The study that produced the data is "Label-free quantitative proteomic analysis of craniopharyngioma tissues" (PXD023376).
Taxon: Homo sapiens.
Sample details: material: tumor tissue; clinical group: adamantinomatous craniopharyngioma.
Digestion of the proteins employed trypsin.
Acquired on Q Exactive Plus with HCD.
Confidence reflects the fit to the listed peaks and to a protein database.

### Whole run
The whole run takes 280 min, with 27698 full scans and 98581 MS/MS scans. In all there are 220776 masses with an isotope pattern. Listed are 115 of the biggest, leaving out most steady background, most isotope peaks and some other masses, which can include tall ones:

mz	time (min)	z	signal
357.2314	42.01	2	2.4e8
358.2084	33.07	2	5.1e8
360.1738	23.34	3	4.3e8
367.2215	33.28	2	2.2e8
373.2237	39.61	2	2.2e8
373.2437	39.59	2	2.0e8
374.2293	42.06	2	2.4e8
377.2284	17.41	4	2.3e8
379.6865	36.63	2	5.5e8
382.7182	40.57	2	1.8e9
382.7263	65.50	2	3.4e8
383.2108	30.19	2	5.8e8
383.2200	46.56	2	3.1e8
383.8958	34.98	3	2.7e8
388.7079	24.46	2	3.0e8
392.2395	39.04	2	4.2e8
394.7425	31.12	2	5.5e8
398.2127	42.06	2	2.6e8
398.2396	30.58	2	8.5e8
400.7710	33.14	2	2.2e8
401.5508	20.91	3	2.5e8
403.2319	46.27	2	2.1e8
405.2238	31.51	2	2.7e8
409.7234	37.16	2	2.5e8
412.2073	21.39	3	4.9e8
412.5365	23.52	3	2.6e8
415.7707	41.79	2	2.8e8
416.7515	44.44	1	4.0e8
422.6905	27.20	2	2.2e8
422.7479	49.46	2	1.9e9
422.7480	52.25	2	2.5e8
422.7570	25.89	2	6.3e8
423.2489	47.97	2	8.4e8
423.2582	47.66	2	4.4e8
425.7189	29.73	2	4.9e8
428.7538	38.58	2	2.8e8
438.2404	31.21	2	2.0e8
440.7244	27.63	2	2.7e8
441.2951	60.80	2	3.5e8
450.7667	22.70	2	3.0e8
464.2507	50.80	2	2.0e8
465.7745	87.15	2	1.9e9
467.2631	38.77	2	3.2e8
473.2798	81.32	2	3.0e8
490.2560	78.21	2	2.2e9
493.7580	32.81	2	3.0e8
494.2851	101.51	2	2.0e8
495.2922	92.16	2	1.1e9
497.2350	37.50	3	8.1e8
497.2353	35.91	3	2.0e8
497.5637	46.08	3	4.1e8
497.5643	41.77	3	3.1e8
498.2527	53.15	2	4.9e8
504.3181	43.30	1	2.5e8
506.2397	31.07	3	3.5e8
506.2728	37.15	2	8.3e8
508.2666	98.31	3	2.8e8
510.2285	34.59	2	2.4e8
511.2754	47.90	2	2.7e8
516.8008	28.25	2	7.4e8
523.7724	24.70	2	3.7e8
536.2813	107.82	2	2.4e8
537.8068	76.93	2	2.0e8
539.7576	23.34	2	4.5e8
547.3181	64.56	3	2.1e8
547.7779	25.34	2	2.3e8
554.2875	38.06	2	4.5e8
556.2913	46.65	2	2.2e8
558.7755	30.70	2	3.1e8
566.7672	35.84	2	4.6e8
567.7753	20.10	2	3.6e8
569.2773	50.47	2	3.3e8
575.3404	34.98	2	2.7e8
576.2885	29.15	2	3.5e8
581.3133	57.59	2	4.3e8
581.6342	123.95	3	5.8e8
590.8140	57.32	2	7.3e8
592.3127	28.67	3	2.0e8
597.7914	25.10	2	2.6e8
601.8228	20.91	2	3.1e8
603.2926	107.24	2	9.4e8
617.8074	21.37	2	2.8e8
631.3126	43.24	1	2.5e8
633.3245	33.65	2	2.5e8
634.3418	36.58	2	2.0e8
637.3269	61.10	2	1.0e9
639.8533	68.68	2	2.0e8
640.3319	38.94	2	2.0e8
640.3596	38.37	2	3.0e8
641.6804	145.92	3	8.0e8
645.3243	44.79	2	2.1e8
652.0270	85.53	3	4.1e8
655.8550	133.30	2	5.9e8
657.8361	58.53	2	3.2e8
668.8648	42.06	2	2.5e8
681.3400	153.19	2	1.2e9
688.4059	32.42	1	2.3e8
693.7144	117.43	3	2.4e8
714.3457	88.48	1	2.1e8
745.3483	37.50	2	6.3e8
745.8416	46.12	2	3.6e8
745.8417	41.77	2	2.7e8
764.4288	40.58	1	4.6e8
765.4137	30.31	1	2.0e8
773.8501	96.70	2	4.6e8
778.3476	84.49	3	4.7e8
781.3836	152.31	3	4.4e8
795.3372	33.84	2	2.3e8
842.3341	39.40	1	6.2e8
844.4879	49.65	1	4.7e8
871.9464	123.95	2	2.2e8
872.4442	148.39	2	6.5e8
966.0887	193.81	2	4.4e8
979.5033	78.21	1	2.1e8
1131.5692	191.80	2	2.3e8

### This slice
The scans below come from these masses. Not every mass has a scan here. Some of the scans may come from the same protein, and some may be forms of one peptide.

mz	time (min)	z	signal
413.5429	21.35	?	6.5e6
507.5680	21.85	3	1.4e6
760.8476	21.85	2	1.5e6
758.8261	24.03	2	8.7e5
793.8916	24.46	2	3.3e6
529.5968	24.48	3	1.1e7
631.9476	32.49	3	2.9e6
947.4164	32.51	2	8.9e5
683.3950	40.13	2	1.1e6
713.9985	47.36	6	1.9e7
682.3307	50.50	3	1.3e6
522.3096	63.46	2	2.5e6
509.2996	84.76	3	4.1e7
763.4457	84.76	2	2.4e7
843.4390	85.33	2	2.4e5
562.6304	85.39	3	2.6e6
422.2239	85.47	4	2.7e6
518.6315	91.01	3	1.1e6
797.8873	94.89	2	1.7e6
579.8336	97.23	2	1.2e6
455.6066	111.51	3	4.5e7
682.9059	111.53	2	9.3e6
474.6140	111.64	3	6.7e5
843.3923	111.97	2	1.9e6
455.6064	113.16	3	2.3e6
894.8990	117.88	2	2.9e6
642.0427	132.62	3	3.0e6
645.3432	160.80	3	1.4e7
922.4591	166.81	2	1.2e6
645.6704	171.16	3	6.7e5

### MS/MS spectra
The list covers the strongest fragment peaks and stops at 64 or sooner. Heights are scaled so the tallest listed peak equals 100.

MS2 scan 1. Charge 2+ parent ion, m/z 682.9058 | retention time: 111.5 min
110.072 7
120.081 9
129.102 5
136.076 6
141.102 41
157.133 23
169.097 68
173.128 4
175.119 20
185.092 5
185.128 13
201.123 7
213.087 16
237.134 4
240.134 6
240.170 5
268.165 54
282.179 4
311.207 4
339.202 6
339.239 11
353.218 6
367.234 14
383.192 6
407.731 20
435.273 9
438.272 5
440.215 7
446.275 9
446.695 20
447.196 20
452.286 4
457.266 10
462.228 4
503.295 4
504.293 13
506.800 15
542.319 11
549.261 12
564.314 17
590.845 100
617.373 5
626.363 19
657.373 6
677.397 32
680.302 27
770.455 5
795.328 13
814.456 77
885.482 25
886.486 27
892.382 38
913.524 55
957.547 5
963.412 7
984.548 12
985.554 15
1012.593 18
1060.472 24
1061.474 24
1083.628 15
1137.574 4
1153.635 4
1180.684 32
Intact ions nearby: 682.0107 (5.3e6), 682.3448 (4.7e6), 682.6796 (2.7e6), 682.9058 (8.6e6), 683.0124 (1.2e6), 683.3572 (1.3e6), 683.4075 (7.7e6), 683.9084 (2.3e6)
Ion assignments: 175.12 -> y1 +R, 435.27 -> y3 +LF, 564.31 -> y4 +E, 677.40 -> y5 +I, 814.46 -> y6 +H, 407.73 -> y6 2+, 913.52 -> y7 +V, 457.27 -> y7 2+, 1012.59 -> y8 +V, 506.80 -> y8 2+, 1083.63 -> y9 +A, 542.32 -> y9 2+, 1180.68 -> y10 +P, 590.85 -> y10 2+, 626.36 -> y11 2+ +A, 185.13 -> b2 +IA, 282.18 -> b3 +P, 353.22 -> b4 +A, 452.29 -> b5 +V, 157.13 -> a2, 141.10 -> internal-AP-CO, 169.10 -> internal-AP, 237.13 -> internal-VH, 240.13 -> internal-APA, 268.17 -> internal-PAV, 339.20 -> internal-APAV, 367.23 -> internal-PAVV, 504.29 -> internal-PAVVH, 617.37 -> internal-PAVVHI, 110.07 -> imm. H, 120.08 -> imm. F
Proposed peptide: IAPAVVHIELFR
Match confidence: firm, 99%
Alternatives: n/a
From: Serine protease HTRA1 (HTRA1, Q92743)
Another precursor seems to contribute: KGFIGPGIDVPAPDMSTGER/3 at m/z 682.01, with 446.28 -> b4, 462.23 -> y4, 503.30 -> b5, 549.26 -> y5, 657.37 -> b7, 680.30 -> y6, 770.46 -> b8, 795.33 -> y7, 885.48 -> b9, 892.38 -> y8, 984.55 -> b10, 1060.47 -> y10

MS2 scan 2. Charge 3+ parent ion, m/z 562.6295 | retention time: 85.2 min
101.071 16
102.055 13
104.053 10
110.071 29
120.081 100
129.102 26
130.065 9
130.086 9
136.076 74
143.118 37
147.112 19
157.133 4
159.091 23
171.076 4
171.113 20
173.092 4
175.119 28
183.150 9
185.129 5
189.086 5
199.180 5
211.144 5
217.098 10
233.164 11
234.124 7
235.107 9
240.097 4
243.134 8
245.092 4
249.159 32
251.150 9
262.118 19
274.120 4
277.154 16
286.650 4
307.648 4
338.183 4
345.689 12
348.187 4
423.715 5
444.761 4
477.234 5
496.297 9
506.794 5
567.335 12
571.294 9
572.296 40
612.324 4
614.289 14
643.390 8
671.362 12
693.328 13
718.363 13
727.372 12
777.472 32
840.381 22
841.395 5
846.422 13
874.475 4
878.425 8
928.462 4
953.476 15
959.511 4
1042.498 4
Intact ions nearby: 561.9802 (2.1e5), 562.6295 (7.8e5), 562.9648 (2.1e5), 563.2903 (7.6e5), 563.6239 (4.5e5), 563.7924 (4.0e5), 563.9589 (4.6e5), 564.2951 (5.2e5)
Ion assignments: 147.11 -> y1 +K, 348.19 -> y3 +NS, 477.23 -> y4 +E, 614.29 -> y5 +H, 307.65 -> y5 2+, 727.37 -> y6 +L, 571.29 -> b4, 718.36 -> b5 +F, 846.42 -> b6 +Q, 423.72 -> b6 2+, 959.51 -> b7 +L, 129.10 -> y1-H2O, 130.09 -> y1-NH3, 101.07 -> imm. Q, 102.06 -> imm. E, 110.07 -> imm. H, 120.08 -> imm. F, 159.09 -> imm. W
Proposed peptide: LRDWFQLLHENSK
Match confidence: firm, 99%
Alternatives: n/a
From: Testican-2 (SPOCK2, Q92563)

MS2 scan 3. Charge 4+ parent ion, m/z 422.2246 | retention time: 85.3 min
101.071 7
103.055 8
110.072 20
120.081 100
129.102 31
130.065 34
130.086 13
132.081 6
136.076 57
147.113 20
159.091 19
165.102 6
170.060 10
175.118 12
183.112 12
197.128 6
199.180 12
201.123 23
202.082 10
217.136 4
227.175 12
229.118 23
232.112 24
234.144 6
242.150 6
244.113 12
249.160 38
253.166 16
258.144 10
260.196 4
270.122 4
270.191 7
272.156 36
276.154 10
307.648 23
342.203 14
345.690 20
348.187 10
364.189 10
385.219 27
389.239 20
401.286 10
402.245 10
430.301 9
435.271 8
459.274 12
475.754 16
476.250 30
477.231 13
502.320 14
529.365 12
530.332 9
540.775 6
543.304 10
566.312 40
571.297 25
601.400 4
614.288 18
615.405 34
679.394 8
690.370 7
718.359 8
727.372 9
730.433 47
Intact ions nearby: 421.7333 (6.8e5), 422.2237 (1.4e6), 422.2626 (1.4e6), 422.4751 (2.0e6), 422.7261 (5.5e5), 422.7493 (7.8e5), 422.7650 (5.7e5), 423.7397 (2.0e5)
The same neutral mass as scan 2, in a different charge state and at about the same time. The peaks in common include that scan's b4, b5, y1, y3, y4, y5, y5 2+ and y6.
Ion assignments: 147.11 -> y1 +K, 234.14 -> y2 +S, 348.19 -> y3 +N, 477.23 -> y4 +E, 614.29 -> y5 +H, 307.65 -> y5 2+, 727.37 -> y6 +L, 364.19 -> y6 2+, 270.19 -> b2 +LR, 385.22 -> b3 +D, 571.30 -> b4 +W, 718.36 -> b5 +F, 129.10 -> y1-H2O, 130.09 -> y1-NH3, 475.75 -> y8-H2O 2+, 476.25 -> y8-NH3 2+, 253.17 -> b2-NH3, 543.30 -> a4, 690.37 -> a5, 101.07 -> imm. Q, 110.07 -> imm. H, 120.08 -> imm. F, 159.09 -> imm. W
Proposed peptide: LRDWFQLLHENSK
Match confidence: firm, 99%
Alternatives: n/a
From: Testican-2 (SPOCK2, Q92563)

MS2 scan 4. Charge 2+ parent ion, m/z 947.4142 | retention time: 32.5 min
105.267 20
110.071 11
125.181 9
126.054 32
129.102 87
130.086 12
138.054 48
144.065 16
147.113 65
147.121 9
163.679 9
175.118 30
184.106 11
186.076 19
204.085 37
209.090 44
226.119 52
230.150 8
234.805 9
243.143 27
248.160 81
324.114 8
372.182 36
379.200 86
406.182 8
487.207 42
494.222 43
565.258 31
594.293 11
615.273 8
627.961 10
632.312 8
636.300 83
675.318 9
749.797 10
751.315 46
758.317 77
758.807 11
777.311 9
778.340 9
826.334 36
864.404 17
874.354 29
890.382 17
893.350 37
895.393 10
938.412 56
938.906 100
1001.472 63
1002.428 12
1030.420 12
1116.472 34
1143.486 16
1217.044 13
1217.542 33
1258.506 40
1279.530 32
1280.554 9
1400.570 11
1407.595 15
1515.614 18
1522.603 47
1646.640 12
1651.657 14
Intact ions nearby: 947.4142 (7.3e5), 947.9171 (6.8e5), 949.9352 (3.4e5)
Ion assignments: 147.11 -> y1 +K, 248.16 -> y2 +T, 379.20 -> y3 +M, 494.22 -> y4 +D, 565.26 -> y5 +A, 636.30 -> y6 +A, 751.32 -> y7 +D, 864.40 -> y8 +L, 1001.47 -> y9 +H, 1116.47 -> y10 +D, 1279.53 -> y11 +Y, 1407.60 -> y12 +Q, 1522.60 -> y13 +D, 1651.66 -> y14 +E, 826.33 -> y14 2+, 890.38 -> y15 2+ +K, 243.14 -> b2 +NK, 372.18 -> b3 +E, 487.21 -> b4 +D, 615.27 -> b5 +Q, 778.34 -> b6 +Y, 893.35 -> b7 +D, 1030.42 -> b8 +H, 1143.49 -> b9 +L, 1258.51 -> b10 +D, 1400.57 -> b12 +AA, 1515.61 -> b13 +D, 758.32 -> b13 2+, 1646.64 -> b14 +M, 874.35 -> b15 2+ +T, 130.09 -> y1-NH3, 230.15 -> y2-H2O, 226.12 -> b2-NH3, 749.80 -> b13-NH3 2+, 938.41 -> prec-H2O 2+, 938.91 -> prec-NH3 2+, 110.07 -> imm. H
Proposed peptide: NKEDQYDHLDAADMTK
Match confidence: firm, 99%
Alternatives: n/a
From: Heat shock 70 kDa protein 4 (HSPA4, P34932)

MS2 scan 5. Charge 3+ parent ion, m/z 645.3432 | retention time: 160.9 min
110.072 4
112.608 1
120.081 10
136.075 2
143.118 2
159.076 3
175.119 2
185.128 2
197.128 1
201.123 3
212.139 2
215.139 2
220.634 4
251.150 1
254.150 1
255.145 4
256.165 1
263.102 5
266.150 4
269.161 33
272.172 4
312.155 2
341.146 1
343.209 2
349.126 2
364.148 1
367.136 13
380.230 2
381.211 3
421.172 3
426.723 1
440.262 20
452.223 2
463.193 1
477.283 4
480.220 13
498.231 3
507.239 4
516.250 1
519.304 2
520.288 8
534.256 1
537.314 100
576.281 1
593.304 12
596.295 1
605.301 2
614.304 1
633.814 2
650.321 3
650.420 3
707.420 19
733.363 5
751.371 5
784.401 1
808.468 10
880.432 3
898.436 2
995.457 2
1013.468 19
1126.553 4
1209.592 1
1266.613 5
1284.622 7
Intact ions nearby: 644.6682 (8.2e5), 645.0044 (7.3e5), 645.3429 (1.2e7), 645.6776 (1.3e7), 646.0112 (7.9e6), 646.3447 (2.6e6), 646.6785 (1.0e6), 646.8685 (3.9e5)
Ion assignments: 175.12 -> y1 +R, 272.17 -> y2 +P, 343.21 -> y3 +A, 440.26 -> y4 +P, 220.63 -> y4 2+, 537.31 -> y5 +P, 269.16 -> y5 2+, 707.42 -> y7 +GI, 808.47 -> y8 +T, 367.14 -> b3 +DNH, 480.22 -> b4 +L, 593.30 -> b5 +L, 650.32 -> b6 +G, 751.37 -> b7 +T, 898.44 -> b8 +F, 1013.47 -> b9 +D, 507.24 -> b9 2+, 1126.55 -> b10 +L, 614.30 -> b11 2+ +T, 1284.62 -> b12 +G, 255.15 -> y2-NH3, 520.29 -> y5-NH3, 349.13 -> b3-H2O, 463.19 -> b4-NH3, 576.28 -> b5-NH3, 733.36 -> b7-H2O, 880.43 -> b8-H2O, 995.46 -> b9-H2O, 498.23 -> b9-H2O 2+, 1209.59 -> b11-H2O, 605.30 -> b11-H2O 2+, 1266.61 -> b12-H2O, 633.81 -> b12-H2O 2+, 452.22 -> a4, 159.08 -> internal-GT, 197.13 -> internal-LT-H2O, 215.14 -> internal-LT, 251.15 -> internal-HL, 263.10 -> internal-FD, 266.15 -> internal-PPA, 364.15 -> internal-TFD, 421.17 -> internal-GTFD, 110.07 -> imm. H, 120.08 -> imm. F
Proposed peptide: DNHLLGTFDLTGIPPAPR
Match confidence: firm, 99%
Alternatives: n/a
From: Endoplasmic reticulum chaperone BiP (HSPA5, P11021)

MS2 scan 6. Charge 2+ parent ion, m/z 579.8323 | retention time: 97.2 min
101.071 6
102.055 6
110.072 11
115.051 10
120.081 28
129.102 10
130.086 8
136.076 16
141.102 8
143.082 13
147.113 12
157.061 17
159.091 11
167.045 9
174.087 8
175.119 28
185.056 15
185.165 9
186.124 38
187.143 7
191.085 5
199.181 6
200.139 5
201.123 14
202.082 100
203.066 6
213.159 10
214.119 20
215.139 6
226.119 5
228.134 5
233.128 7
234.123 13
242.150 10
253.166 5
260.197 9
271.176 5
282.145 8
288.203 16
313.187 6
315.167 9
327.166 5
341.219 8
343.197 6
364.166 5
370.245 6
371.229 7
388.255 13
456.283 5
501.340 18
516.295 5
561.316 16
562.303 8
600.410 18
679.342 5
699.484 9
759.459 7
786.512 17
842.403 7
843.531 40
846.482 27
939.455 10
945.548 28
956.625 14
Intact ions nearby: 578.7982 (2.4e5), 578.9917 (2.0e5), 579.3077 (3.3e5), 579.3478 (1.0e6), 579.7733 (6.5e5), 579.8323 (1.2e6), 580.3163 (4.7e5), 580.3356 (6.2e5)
Ion assignments: 175.12 -> y1 +R, 288.20 -> y2 +I, 846.48 -> y8, 945.55 -> y9 +V, 214.12 -> b2 +NV, 313.19 -> b3 +V, 271.18 -> y2-NH3, 186.12 -> a2, 343.20 -> internal-VVSG, 120.08 -> imm. F
Proposed peptide: NVVSGGFPIIR
Match confidence: good, 90%
Alternatives: n/a
From: F-box only protein 3 (FBXO3, Q9UK99)
Another precursor seems to contribute: SNLGSVVLQLK/2 at m/z 579.35, with 147.11 -> y1, 202.08 -> b2, 260.20 -> y2, 315.17 -> b3, 388.26 -> y3, 501.34 -> y4, 600.41 -> y5, 786.51 -> y7, 843.53 -> y8

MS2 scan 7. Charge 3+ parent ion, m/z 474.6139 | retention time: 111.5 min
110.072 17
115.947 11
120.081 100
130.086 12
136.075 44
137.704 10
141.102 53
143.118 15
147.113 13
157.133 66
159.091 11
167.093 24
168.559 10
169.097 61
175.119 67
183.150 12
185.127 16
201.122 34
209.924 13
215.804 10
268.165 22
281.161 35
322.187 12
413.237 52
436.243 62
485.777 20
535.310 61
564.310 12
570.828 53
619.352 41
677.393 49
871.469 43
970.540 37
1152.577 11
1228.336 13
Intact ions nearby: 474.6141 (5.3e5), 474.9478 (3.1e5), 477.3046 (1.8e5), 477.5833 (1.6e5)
Against scan 1, the neutral mass is about 57.02 Da heavier. Recurring here: that scan's b2, y1, y4 and y5. Moved by the same mass, divided by the ion's charge: scan 1's y6 to 871.47, y6 2+ to 436.24, y7 to 970.54, y7 2+ to 485.78, y8 2+ to 535.31.
Ion assignments: 175.12 -> y1 +R, 322.19 -> y2 +F, 564.31 -> y4 +EL, 677.39 -> y5 +I, 871.47 -> y6 +H(cam), 436.24 -> y6 2+, 970.54 -> y7 +V, 485.78 -> y7 2+, 535.31 -> y8 2+ +V, 570.83 -> y9 2+ +A, 619.35 -> y10 2+ +P, 413.24 -> y10 3+, 185.13 -> b2 +IA, 157.13 -> a2, 141.10 -> internal-AP-CO, 169.10 -> internal-AP, 268.17 -> internal-PAV, 110.07 -> imm. H, 120.08 -> imm. F
Proposed peptide: IAPAVVH(cam)IELFR
Match confidence: good, 90%
Alternatives: n/a
From: Serine protease HTRA1 (HTRA1, Q92743)

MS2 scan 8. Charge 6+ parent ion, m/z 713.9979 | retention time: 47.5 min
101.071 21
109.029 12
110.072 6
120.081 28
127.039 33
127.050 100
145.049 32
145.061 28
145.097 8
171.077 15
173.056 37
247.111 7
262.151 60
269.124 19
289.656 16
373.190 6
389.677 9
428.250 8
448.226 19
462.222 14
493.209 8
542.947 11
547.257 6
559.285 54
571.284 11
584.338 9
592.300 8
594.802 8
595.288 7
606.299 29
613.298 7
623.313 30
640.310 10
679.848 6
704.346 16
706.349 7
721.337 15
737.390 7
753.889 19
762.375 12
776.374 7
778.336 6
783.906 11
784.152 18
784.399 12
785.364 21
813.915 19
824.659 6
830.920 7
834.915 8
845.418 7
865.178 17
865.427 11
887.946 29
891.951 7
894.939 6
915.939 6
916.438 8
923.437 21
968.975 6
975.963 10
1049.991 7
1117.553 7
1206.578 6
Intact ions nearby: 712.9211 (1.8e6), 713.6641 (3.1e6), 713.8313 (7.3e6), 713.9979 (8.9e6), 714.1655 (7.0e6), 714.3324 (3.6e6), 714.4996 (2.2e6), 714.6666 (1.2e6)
Ion assignments: 606.30 -> y5, 721.34 -> y6 +D, 101.07 -> imm. Q, 110.07 -> imm. H, 120.08 -> imm. F
Proposed peptide: IMYHASKLSIDEEVYFEN(deam)LMQLVEHYTSDADGLC(cam)TR
Match confidence: tentative, 40%
Alternatives: HETTHTDEKPYAC(cam)QQC(cam)GKAFHHLGSFQRHMVM(ox)HTR (speculative, 10%); IMYHASKLSIDEEVYFENLMQLVEHYTSDADGLC(cam)TR picked at isotope +1 (speculative, 10%); IMYHASKLSIDEEVYFENLMQ(deam)LVEHYTSDADGLC(cam)TR (speculative, 10%)
From: Tyrosine-protein kinase CSK (CSK, P41240), if the peptide is right

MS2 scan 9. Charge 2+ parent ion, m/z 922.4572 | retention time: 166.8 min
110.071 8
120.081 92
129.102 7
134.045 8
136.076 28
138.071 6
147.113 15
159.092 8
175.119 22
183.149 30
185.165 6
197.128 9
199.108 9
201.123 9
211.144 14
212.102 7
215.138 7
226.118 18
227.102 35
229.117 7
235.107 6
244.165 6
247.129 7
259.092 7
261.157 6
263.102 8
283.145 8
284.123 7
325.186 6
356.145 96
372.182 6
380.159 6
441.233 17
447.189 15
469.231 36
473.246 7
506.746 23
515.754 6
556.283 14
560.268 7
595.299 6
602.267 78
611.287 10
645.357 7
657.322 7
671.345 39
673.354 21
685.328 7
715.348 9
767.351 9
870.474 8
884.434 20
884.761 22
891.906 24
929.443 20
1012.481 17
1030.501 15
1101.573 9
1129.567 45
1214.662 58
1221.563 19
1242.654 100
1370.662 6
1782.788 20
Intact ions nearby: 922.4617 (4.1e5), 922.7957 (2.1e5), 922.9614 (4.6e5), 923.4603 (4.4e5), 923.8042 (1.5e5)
Ion assignments: 134.05 -> y1 +D, 247.13 -> y2 +I, 602.27 -> y5 +PEE, 715.35 -> y6 +I, 685.33 -> b6, 929.44 -> b8 +MI, 1030.50 -> b9 +T, 515.75 -> b9 2+, 1129.57 -> b10 +V, 1242.65 -> b11 +I, 229.12 -> y2-H2O, 1012.48 -> b9-H2O, 506.75 -> b9-H2O 2+, 556.28 -> b10-H2O 2+, 1101.57 -> a10, 1214.66 -> a11, 356.15 -> internal-PEE, 469.23 -> internal-IPEE, 473.25 -> internal-DIMI
Proposed peptide: RGNEDIMITVIPEEID
Match confidence: good, 90%
Alternatives: n/a
From: Serine protease HTRA1 (HTRA1, Q92743)

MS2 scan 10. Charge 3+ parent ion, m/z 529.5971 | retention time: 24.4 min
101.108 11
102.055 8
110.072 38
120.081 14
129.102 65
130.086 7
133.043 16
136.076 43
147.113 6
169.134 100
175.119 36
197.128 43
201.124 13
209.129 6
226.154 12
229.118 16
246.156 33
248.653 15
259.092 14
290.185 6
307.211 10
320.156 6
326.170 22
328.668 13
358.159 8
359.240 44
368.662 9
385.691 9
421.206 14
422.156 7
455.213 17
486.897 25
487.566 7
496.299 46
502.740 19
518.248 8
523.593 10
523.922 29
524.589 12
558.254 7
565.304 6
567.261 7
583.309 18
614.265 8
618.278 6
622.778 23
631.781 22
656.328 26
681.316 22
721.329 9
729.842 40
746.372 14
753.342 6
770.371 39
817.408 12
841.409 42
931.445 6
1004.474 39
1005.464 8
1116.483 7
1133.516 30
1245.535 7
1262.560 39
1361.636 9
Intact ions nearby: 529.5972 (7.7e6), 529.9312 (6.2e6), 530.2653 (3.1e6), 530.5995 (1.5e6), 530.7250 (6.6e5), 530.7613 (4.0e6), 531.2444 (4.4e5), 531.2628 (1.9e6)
Ion assignments: 175.12 -> y1 +R, 246.16 -> y2 +A, 359.24 -> y3 +L, 496.30 -> y4 +H, 248.65 -> y4 2+, 656.33 -> y5 +C(cam), 328.67 -> y5 2+, 770.37 -> y6 +N, 385.69 -> y6 2+, 841.41 -> y7 +A, 421.21 -> y7 2+, 1004.47 -> y8 +Y, 502.74 -> y8 2+, 1133.52 -> y9 +E, 567.26 -> y9 2+, 1262.56 -> y10 +E, 631.78 -> y10 2+, 1361.64 -> y11 +V, 681.32 -> y11 2+, 729.84 -> y12 2+ +P, 486.90 -> y12 3+, 226.15 -> b2 +KP, 583.31 -> b5 +VEE, 746.37 -> b6 +Y, 817.41 -> b7 +A, 931.45 -> b8 +N, 320.16 -> y5-NH3 2+, 753.34 -> y6-NH3, 1116.48 -> y9-NH3, 558.25 -> y9-H2O 2+, 1245.54 -> y10-NH3, 622.78 -> y10-H2O 2+, 721.33 -> y12-NH3 2+, 209.13 -> b2-NH3, 307.21 -> b3-H2O, 101.11 -> a1, 523.59 -> prec-H2O 3+, 523.92 -> prec-NH3 3+, 169.13 -> internal-PV-CO, 197.13 -> internal-PV, 201.12 -> internal-VE-CO, 229.12 -> internal-VE, 259.09 -> internal-EE, 326.17 -> internal-PVE, 358.16 -> internal-VEE, 422.16 -> internal-EEY, 455.21 -> internal-PVEE, 618.28 -> internal-PVEEY, 102.06 -> imm. E, 110.07 -> imm. H, 133.04 -> imm. C(cam), 136.08 -> imm. Y
Proposed peptide: KPVEEYANC(cam)HLAR
Match confidence: firm, 99%
Alternatives: n/a
From: Serotransferrin (TF, P02787)

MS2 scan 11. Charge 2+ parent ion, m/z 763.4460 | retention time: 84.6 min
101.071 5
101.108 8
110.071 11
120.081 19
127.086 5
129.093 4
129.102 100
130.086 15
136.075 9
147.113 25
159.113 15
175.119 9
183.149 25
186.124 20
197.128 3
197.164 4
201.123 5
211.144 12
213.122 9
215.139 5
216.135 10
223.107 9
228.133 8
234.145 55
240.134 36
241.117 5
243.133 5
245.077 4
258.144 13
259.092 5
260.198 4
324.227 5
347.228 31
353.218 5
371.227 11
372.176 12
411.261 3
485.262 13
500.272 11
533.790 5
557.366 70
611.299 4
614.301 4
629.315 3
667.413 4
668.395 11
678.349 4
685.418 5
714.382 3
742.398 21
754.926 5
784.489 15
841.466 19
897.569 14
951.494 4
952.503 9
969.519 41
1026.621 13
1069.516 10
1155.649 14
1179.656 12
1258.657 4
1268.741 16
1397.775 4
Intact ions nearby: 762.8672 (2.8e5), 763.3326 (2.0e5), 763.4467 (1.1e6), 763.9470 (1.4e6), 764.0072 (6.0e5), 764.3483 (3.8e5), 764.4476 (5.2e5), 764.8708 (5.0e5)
Ion assignments: 147.11 -> y1 +K, 234.15 -> y2 +S, 347.23 -> y3 +I, 557.37 -> y5 +PI, 685.42 -> y6 +Q, 784.49 -> y7 +V, 897.57 -> y8 +I, 1026.62 -> y9 +E, 1155.65 -> y10 +E, 1268.74 -> y11 +L, 1397.78 -> y12 +E, 258.14 -> b2 +KE, 371.23 -> b3 +L, 500.27 -> b4 +E, 629.32 -> b5 +E, 742.40 -> b6 +I, 841.47 -> b7 +V, 969.52 -> b8 +Q, 485.26 -> b8 2+, 533.79 -> b9 2+ +P, 1179.66 -> b10 +I, 129.10 -> y1-H2O, 130.09 -> y1-NH3, 216.14 -> y2-H2O, 667.41 -> y6-H2O, 668.40 -> y6-NH3, 240.13 -> b2-H2O, 241.12 -> b2-NH3, 353.22 -> b3-H2O, 611.30 -> b5-H2O, 952.50 -> b8-NH3, 101.11 -> a1, 754.93 -> prec-NH3 2+, 183.15 -> internal-PI-CO, 201.12 -> internal-IS, 211.14 -> internal-PI, 215.14 -> internal-EL-CO, 228.13 -> internal-VQ, 243.13 -> internal-EL, 259.09 -> internal-EE, 324.23 -> internal-PII, 372.18 -> internal-ELE, 411.26 -> internal-PIIS, 101.07 -> imm. Q
Proposed peptide: KELEEIVQPIISK
Match confidence: firm, 99%
Alternatives: n/a
From: Endoplasmic reticulum chaperone BiP (HSPA5, P11021)

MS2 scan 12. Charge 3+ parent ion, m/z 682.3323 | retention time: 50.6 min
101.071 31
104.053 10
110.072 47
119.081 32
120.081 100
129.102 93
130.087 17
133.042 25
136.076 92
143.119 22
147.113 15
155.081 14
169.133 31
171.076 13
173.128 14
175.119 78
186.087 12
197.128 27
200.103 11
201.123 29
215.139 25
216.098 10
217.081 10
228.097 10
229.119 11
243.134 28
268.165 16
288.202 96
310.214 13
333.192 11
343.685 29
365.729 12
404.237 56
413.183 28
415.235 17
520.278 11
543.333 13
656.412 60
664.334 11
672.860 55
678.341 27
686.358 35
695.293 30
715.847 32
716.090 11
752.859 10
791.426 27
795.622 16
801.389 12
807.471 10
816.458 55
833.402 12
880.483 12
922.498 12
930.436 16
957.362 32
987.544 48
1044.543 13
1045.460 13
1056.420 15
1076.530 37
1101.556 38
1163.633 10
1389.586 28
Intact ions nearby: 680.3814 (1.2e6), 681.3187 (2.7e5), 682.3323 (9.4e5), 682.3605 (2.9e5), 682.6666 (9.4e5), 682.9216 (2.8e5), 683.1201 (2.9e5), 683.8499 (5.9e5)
Ion assignments: 147.11 -> y1 +K, 686.36 -> y5, 343.69 -> y5 2+, 801.39 -> y6 +D, 930.44 -> y7 +E, 1045.46 -> y8 +D, 1389.59 -> y11 +PSC(cam), 695.29 -> y11 2+, 543.33 -> b5, 656.41 -> b6 +I, 129.10 -> y1-H2O, 130.09 -> y1-NH3, 268.17 -> internal-PGI, 415.24 -> internal-PGIF, 120.08 -> imm. F, 133.04 -> imm. C(cam), 136.08 -> imm. Y
Proposed peptide: KPGIFIPSC(cam)DEDGYYRK
Match confidence: good, 90%
Alternatives: n/a
From: Testican-2 (SPOCK2, Q92563)

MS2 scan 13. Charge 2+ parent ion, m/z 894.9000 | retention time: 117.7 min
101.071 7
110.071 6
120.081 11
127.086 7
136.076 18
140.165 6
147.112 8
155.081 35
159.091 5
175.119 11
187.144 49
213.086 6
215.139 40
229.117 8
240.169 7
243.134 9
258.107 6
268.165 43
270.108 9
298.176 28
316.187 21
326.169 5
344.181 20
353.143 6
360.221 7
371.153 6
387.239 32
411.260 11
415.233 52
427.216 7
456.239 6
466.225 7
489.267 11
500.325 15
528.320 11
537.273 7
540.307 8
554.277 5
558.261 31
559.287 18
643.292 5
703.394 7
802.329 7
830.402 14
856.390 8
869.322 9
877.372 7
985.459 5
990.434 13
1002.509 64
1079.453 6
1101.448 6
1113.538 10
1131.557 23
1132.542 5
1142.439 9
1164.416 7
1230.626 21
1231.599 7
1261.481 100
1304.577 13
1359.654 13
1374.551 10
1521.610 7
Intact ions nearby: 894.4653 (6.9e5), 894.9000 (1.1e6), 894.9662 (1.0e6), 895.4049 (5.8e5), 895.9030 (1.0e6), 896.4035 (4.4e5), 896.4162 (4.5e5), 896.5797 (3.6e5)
Ion assignments: 175.12 -> y1 +R, 558.26 -> y4 +GYY, 802.33 -> y6 +ED, 1164.42 -> y9 +SC(cam)D, 1261.48 -> y10 +P, 1374.55 -> y11 +I, 1521.61 -> y12 +F, 155.08 -> b2 +PG, 268.17 -> b3 +I, 415.23 -> b4 +F, 528.32 -> b5 +I, 127.09 -> a2, 240.17 -> a3, 387.24 -> a4, 500.33 -> a5, 298.18 -> internal-IPS, 120.08 -> imm. F, 136.08 -> imm. Y
Proposed peptide: PGIFIPSC(cam)DEDGYYR
Match confidence: firm, 99%
Alternatives: n/a
From: Testican-2 (SPOCK2, Q92563)

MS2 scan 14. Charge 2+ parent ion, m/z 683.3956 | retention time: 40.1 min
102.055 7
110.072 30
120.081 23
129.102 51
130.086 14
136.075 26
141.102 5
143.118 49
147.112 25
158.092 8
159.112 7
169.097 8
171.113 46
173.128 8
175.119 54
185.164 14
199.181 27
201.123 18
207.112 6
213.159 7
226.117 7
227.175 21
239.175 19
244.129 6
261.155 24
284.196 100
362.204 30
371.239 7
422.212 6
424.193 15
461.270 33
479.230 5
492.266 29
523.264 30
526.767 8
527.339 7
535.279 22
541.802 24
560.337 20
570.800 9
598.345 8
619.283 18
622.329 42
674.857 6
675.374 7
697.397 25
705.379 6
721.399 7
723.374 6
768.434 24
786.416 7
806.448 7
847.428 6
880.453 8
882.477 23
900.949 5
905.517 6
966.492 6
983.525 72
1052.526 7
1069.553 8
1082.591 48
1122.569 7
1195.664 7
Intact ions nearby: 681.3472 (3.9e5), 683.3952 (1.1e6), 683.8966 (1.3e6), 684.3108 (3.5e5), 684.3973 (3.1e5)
Ion assignments: 147.11 -> y1 +K, 261.16 -> y2 +N, 362.20 -> y3 +T, 461.27 -> y4 +V, 560.34 -> y5 +V, 697.40 -> y6 +H, 768.43 -> y7 +A, 882.48 -> y8 +N, 983.53 -> y9 +T, 492.27 -> y9 2+, 1082.59 -> y10 +V, 541.80 -> y10 2+, 171.11 -> b2 +GL, 284.20 -> b3 +I, 806.45 -> b8, 905.52 -> b9 +V, 129.10 -> y1-H2O, 130.09 -> y1-NH3, 244.13 -> y2-NH3, 966.49 -> y9-NH3, 143.12 -> a2, 173.13 -> internal-VT-CO, 185.16 -> internal-IV-CO, 199.18 -> internal-LI-CO, 201.12 -> internal-VT, 213.16 -> internal-IV, 227.18 -> internal-LI, 422.21 -> internal-NAHV, 424.19 -> internal-TNAH, 110.07 -> imm. H
Proposed peptide: GLIVTNAHVVTNK
Match confidence: firm, 99%
Alternatives: n/a
From: Serine protease HTRA1 (HTRA1, Q92743)

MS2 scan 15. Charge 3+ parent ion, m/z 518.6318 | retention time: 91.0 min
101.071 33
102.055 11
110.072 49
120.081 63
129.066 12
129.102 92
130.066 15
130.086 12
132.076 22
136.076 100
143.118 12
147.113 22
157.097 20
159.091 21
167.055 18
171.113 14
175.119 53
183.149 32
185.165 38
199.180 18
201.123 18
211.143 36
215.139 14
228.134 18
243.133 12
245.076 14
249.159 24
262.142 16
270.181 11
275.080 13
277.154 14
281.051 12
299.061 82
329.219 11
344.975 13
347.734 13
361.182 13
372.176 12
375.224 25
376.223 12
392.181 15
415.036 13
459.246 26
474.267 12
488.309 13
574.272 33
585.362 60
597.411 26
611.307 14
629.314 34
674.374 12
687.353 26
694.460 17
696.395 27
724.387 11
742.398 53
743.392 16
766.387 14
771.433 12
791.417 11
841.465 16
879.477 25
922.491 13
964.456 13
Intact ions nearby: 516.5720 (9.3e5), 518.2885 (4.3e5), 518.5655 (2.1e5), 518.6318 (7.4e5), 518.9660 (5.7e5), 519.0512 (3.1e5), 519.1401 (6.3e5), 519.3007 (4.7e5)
Compared with scan 11, the neutral mass is about 28.00 Da heavier. Recurring here: that scan's b5, b6, b7 and y1. Shifted by that mass: that scan's y2 to 262.14, y3 to 375.22, y5 to 585.36.
Ion assignments: 147.11 -> y1 +K, 262.14 -> y2 +S(fo), 375.22 -> y3 +I, 488.31 -> y4 +I, 585.36 -> y5 +P, 629.31 -> b5, 742.40 -> b6 +I, 841.47 -> b7 +V, 129.10 -> y1-H2O, 130.09 -> y1-NH3, 696.40 -> y6-NH3, 611.31 -> b5-H2O, 724.39 -> b6-H2O, 101.07 -> imm. Q, 102.06 -> imm. E
Proposed peptide: KELEEIVQPIIS(fo)K
Match confidence: good, 90%
Alternatives: n/a
From: Endoplasmic reticulum chaperone BiP (HSPA5, P11021)

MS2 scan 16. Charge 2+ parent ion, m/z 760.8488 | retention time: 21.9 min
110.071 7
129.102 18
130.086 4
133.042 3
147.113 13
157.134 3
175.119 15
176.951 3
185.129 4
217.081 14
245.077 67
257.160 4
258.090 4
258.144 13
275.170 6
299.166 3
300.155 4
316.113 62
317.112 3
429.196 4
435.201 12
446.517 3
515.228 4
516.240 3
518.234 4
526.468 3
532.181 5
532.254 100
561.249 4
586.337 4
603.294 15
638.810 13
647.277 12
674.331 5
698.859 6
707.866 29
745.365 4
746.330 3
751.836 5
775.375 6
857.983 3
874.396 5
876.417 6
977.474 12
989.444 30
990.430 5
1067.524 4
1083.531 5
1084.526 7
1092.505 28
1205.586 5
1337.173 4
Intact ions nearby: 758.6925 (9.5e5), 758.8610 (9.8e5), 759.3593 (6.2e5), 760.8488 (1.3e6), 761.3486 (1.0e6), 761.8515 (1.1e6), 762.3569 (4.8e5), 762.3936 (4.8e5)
Ion assignments: 147.11 -> y1 +K, 275.17 -> y2 +Q, 435.20 -> y3 +C(cam), 532.25 -> y4 +P, 647.28 -> y5 +D, 775.38 -> y6 +K, 876.42 -> y7 +T, 977.47 -> y8 +T, 1092.51 -> y9 +D, 1205.59 -> y10 +L, 603.29 -> y10 2+, 638.81 -> y11 2+ +A, 245.08 -> b2 +DE, 316.11 -> b3 +A, 429.20 -> b4 +L, 746.33 -> b7 +DTT, 989.44 -> b9 +KD, 129.10 -> y1-H2O, 130.09 -> y1-NH3, 257.16 -> y2-H2O, 258.14 -> y2-NH3, 515.23 -> y4-NH3, 217.08 -> a2, 751.84 -> prec-H2O 2+, 157.13 -> internal-AL-CO, 185.13 -> internal-AL, 258.09 -> internal-PC(cam), 300.16 -> internal-ALD, 133.04 -> imm. C(cam)
Proposed peptide: DEALDTTKDPC(cam)QK
Match confidence: firm, 99%
Alternatives: n/a
From: Testican-2 (SPOCK2, Q92563)

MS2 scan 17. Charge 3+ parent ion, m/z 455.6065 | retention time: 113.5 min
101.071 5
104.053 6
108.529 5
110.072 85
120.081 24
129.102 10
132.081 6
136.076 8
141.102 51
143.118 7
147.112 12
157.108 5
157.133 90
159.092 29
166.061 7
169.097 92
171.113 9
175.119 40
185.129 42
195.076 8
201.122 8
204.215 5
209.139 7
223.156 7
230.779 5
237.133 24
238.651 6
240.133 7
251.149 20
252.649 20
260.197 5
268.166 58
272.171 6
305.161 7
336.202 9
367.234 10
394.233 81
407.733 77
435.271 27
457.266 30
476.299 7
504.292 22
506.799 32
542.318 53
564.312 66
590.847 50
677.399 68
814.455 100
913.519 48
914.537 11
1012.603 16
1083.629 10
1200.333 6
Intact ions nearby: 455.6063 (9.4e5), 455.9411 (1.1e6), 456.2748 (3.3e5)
The same neutral mass as scan 1, at another charge, but 2 min later. Recurring here: that scan's y6, y6 2+, y7, y7 2+, y8 2+, y9, y9 2+ and y10 2+.
Ion assignments: 175.12 -> y1 +R, 435.27 -> y3 +LF, 564.31 -> y4 +E, 677.40 -> y5 +I, 814.46 -> y6 +H, 407.73 -> y6 2+, 913.52 -> y7 +V, 457.27 -> y7 2+, 506.80 -> y8 2+ +V, 1083.63 -> y9 +A, 542.32 -> y9 2+, 590.85 -> y10 2+ +P, 394.23 -> y10 3+, 185.13 -> b2 +IA, 157.11 -> y1-H2O, 305.16 -> y2-NH3, 157.13 -> a2, 141.10 -> internal-AP-CO, 143.12 -> internal-AV-CO, 169.10 -> internal-AP, 171.11 -> internal-AV, 209.14 -> internal-VH-CO, 223.16 -> internal-HI-CO, 237.13 -> internal-VH, 240.13 -> internal-APA, 251.15 -> internal-HI, 268.17 -> internal-PAV, 336.20 -> internal-VVH, 367.23 -> internal-PAVV, 504.29 -> internal-PAVVH, 110.07 -> imm. H, 120.08 -> imm. F
Proposed peptide: IAPAVVHIELFR
Match confidence: firm, 99%
Alternatives: n/a
From: Serine protease HTRA1 (HTRA1, Q92743)

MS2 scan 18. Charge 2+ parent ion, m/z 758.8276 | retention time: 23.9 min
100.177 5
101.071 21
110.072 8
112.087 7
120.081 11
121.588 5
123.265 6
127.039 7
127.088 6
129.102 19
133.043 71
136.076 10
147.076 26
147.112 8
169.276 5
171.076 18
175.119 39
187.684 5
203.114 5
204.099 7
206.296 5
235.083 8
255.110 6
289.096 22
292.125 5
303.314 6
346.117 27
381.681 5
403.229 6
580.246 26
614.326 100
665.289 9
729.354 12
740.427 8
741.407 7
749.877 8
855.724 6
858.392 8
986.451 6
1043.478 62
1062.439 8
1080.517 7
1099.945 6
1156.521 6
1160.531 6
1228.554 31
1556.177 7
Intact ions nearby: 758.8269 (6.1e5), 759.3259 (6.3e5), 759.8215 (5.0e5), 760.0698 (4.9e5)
Ion assignments: 175.12 -> y1 +R, 403.23 -> y3 +S(fo)L, 614.33 -> y5 +PN, 729.35 -> y6 +D, 858.39 -> y7 +E, 986.45 -> y8 +Q, 1043.48 -> y9 +G, 1228.55 -> y11 +GQ, 289.10 -> b3 +GAC(cam), 346.12 -> b4 +G, 101.07 -> a2, 112.09 -> imm. R-NH3, 133.04 -> imm. C(cam)
Proposed peptide: GAC(cam)GQGQEDPNS(fo)LR
Match confidence: good, 85%
Alternatives: n/a
From: Serine protease HTRA1 (HTRA1, Q92743)

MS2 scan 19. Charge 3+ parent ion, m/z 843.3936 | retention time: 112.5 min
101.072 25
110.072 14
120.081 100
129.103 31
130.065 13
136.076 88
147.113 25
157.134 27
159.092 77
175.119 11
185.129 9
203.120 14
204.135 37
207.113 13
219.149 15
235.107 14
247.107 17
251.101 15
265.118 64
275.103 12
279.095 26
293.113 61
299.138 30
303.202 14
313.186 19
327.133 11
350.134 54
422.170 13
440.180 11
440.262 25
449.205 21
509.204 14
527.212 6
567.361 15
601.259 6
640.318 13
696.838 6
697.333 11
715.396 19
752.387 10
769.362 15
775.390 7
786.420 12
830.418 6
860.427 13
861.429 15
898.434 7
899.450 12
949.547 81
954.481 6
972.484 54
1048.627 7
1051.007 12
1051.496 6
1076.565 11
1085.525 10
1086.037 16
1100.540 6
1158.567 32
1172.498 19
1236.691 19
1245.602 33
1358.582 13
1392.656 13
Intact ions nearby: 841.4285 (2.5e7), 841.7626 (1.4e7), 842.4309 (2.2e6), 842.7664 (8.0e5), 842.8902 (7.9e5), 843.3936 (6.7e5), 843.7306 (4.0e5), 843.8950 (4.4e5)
Ion assignments: 147.11 -> y1 +K, 1158.57 -> y10, 1245.60 -> y11 +S, 769.36 -> b14 2+, 129.10 -> y1-H2O
Proposed peptide: KDSSLC(cam)KLC(cam)MGSGLNLC(cam)EPNNK picked at isotope +3
Match confidence: tentative, 55%
Alternatives: n/a
From: Serotransferrin (TF, P02787), if the peptide is right

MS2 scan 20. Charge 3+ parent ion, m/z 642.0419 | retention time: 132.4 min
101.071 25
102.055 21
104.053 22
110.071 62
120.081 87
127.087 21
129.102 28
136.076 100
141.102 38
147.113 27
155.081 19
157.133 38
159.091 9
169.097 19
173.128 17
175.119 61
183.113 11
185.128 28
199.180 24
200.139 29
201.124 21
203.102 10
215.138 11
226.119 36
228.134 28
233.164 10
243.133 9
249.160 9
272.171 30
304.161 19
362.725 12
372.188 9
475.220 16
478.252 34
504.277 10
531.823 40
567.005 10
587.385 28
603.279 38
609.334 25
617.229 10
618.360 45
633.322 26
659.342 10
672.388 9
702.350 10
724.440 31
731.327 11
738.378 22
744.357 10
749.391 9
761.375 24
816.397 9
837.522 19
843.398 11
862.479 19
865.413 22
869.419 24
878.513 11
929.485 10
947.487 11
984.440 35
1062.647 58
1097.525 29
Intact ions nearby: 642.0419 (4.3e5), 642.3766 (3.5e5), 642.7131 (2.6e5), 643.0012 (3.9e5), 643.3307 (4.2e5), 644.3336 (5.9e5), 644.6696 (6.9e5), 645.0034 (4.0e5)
Ion assignments: 175.12 -> y1 +R, 587.39 -> y5, 724.44 -> y6 +H, 362.73 -> y6 2+, 837.52 -> y7 +L, 1062.65 -> y9 +PQ, 531.82 -> y9 2+, 567.01 -> y16 3+, 878.51 -> y17 2+ +G, 618.36 -> y18 3+ +P, 169.10 -> b2 +AP, 226.12 -> b3 +G, 749.39 -> b9, 862.48 -> b10 +L, 672.39 -> y12-NH3 2+, 141.10 -> a2, 101.07 -> imm. Q, 110.07 -> imm. H
Proposed peptide: APGPGLAQGLPQLHSLVLR
Match confidence: good, 90%
Alternatives: n/a
From: Leucine-rich repeat-containing protein 47 (LRRC47, Q8N1G4)

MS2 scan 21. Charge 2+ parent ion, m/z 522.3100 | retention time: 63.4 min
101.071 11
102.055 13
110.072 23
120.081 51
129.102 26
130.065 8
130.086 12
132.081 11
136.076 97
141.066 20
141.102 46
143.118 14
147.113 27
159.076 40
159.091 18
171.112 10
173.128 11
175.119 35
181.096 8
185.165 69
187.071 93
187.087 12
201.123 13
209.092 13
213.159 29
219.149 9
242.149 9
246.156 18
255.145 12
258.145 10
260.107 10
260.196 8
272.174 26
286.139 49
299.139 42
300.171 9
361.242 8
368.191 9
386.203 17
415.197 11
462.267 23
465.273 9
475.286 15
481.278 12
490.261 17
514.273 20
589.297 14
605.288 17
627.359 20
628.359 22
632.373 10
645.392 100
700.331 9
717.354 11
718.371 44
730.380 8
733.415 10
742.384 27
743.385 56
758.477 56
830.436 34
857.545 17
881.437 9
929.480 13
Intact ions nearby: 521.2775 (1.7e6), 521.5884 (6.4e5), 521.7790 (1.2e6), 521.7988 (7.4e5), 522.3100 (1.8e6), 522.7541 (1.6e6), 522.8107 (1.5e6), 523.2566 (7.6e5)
Ion assignments: 147.11 -> y1 +K, 260.20 -> y2 +L, 361.24 -> y3 +T, 475.29 -> y4 +N, 645.39 -> y6 +GI, 758.48 -> y7 +I, 857.55 -> y8 +V, 187.07 -> b2 +GE, 286.14 -> b3 +V, 129.10 -> y1-H2O, 130.09 -> y1-NH3, 159.08 -> a2, 258.15 -> a3, 386.20 -> internal-GINT, 102.06 -> imm. E
Proposed peptide: GEVIGINTLK
Match confidence: firm, 99%
Alternatives: n/a
From: Serine protease HTRA1 (HTRA1, Q92743) (or a close relative)

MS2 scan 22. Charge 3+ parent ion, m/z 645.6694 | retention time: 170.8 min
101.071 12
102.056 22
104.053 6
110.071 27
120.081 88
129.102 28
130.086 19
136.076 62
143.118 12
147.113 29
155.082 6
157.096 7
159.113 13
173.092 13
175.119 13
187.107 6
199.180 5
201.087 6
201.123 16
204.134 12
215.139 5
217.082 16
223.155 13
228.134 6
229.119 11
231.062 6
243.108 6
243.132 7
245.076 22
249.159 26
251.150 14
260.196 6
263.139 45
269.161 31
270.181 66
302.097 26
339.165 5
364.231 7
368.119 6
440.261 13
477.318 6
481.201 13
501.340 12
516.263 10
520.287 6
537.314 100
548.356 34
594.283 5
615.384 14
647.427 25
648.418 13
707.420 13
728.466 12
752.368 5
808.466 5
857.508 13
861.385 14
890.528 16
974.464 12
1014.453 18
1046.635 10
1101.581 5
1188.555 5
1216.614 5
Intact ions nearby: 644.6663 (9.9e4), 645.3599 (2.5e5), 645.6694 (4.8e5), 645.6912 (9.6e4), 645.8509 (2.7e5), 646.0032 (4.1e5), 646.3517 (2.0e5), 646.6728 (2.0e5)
Compared with scan 5, the neutral mass is about 0.98 Da heavier. Shared peaks include scan 5's y1, y4, y5, y5 2+, y7 and y8. Shifted by that mass: that scan's b3 to 368.12, b4 to 481.20, b5 to 594.28, b9 to 1014.45.
Ion assignments: 175.12 -> y1 +R, 440.26 -> y4 +PAP, 537.31 -> y5 +P, 269.16 -> y5 2+, 707.42 -> y7 +GI, 808.47 -> y8 +T, 231.06 -> b2 +DN(deam), 368.12 -> b3 +H, 481.20 -> b4 +L, 594.28 -> b5 +L, 1014.45 -> b9, 520.29 -> y5-NH3, 364.23 -> internal-HLL, 110.07 -> imm. H, 120.08 -> imm. F
Proposed peptide: DN(deam)HLLGTFDLTGIPPAPR
Match confidence: good, 95%
Alternatives: n/a
From: Endoplasmic reticulum chaperone BiP (HSPA5, P11021)

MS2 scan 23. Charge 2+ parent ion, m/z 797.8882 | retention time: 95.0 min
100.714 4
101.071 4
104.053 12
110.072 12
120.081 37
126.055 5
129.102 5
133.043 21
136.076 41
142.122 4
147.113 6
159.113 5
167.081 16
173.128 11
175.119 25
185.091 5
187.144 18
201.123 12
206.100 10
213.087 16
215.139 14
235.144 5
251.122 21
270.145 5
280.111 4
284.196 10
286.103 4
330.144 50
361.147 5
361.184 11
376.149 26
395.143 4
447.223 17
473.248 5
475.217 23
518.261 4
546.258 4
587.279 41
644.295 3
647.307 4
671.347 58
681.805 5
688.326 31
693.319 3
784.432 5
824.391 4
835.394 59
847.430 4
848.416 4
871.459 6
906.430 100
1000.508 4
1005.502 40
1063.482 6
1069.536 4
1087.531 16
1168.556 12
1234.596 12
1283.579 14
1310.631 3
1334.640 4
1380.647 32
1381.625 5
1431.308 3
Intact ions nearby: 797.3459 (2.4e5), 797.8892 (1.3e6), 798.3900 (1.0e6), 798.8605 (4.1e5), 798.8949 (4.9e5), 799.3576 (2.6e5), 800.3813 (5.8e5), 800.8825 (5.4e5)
Ion assignments: 175.12 -> y1 +R, 361.18 -> y3 +GE, 587.28 -> y5 +PE, 688.33 -> y6 +T, 835.39 -> y7 +F, 906.43 -> y8 +A, 1005.50 -> y9 +V, 1168.56 -> y10 +Y, 1283.58 -> y11 +S(fo), 1380.65 -> y12 +P, 215.14 -> b2 +IT, 1234.60 -> b11, 671.35 -> b6-H2O, 187.14 -> a2, 284.20 -> a3, 185.09 -> internal-PS(fo)-CO, 213.09 -> internal-PS(fo), 376.15 -> internal-PS(fo)Y, 475.22 -> internal-PS(fo)YV, 546.26 -> internal-PS(fo)YVA, 693.32 -> internal-PS(fo)YVAF, 120.08 -> imm. F, 136.08 -> imm. Y
Proposed peptide: ITPS(fo)YVAFTPEGER
Match confidence: good, 90%
Alternatives: n/a
From: Endoplasmic reticulum chaperone BiP (HSPA5, P11021)

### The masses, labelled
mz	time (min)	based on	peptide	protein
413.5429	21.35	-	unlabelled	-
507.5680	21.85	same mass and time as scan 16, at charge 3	DEALDTTKDPC(cam)QK	SPOCK2
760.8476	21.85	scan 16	DEALDTTKDPC(cam)QK	SPOCK2
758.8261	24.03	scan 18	GAC(cam)GQGQEDPNS(fo)LR	HTRA1
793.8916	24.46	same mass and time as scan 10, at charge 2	KPVEEYANC(cam)HLAR	TF
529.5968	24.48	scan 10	KPVEEYANC(cam)HLAR	TF
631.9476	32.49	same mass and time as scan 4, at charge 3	NKEDQYDHLDAADMTK	HSPA4
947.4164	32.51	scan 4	NKEDQYDHLDAADMTK	HSPA4
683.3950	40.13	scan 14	GLIVTNAHVVTNK	HTRA1
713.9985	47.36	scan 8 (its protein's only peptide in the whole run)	IMYHASKLSIDEEVYFEN(deam)LMQLVEHYTSDADGLC(cam)TR (only a guess)	CSK, if the peptide is right (rests on one peptide)
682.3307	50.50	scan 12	KPGIFIPSC(cam)DEDGYYRK	SPOCK2
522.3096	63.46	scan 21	GEVIGINTLK	HTRA1 (or a close relative)
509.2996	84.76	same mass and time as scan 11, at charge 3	KELEEIVQPIISK	HSPA5
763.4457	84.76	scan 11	KELEEIVQPIISK	HSPA5
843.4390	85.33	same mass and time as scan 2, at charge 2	LRDWFQLLHENSK	SPOCK2
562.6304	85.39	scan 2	LRDWFQLLHENSK	SPOCK2
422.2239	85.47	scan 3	LRDWFQLLHENSK	SPOCK2
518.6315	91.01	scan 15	KELEEIVQPIIS(fo)K	HSPA5
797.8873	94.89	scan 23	ITPS(fo)YVAFTPEGER	HSPA5
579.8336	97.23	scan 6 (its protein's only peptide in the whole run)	NVVSGGFPIIR	FBXO3 (rests on one peptide)
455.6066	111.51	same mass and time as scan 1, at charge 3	IAPAVVHIELFR	HTRA1
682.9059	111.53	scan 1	IAPAVVHIELFR	HTRA1
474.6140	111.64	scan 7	IAPAVVH(cam)IELFR	HTRA1
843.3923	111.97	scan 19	KDSSLC(cam)KLC(cam)MGSGLNLC(cam)EPNNK picked at isotope +3 (uncertain)	TF, if the peptide is right
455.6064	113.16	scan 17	IAPAVVHIELFR	HTRA1
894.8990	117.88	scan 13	PGIFIPSC(cam)DEDGYYR	SPOCK2
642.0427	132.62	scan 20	APGPGLAQGLPQLHSLVLR	LRRC47
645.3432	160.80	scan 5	DNHLLGTFDLTGIPPAPR	HSPA5
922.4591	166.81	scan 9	RGNEDIMITVIPEEID	HTRA1
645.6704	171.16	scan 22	DN(deam)HLLGTFDLTGIPPAPR	HSPA5

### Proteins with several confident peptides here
- Scans 1, 7, 9, 14, 17, 18 and 21: 5 peptides of Serine protease HTRA1 (HTRA1, Q92743). These scans cover residues 153-166, 179-190, 213-225, 337-346 and 464-479 of its 480 residues. 1 of the peptides could also come from a close relative.
- Scans 2, 3, 12, 13 and 16: 4 peptides of Testican-2 (SPOCK2, Q92563). These scans cover residues 80-92, 211-223 and 329-345 of its 424 residues.
- Scans 5, 11, 15, 22 and 23: 3 peptides of Endoplasmic reticulum chaperone BiP (HSPA5, P11021). These scans cover residues 61-74, 475-492 and 621-633 of its 654 residues.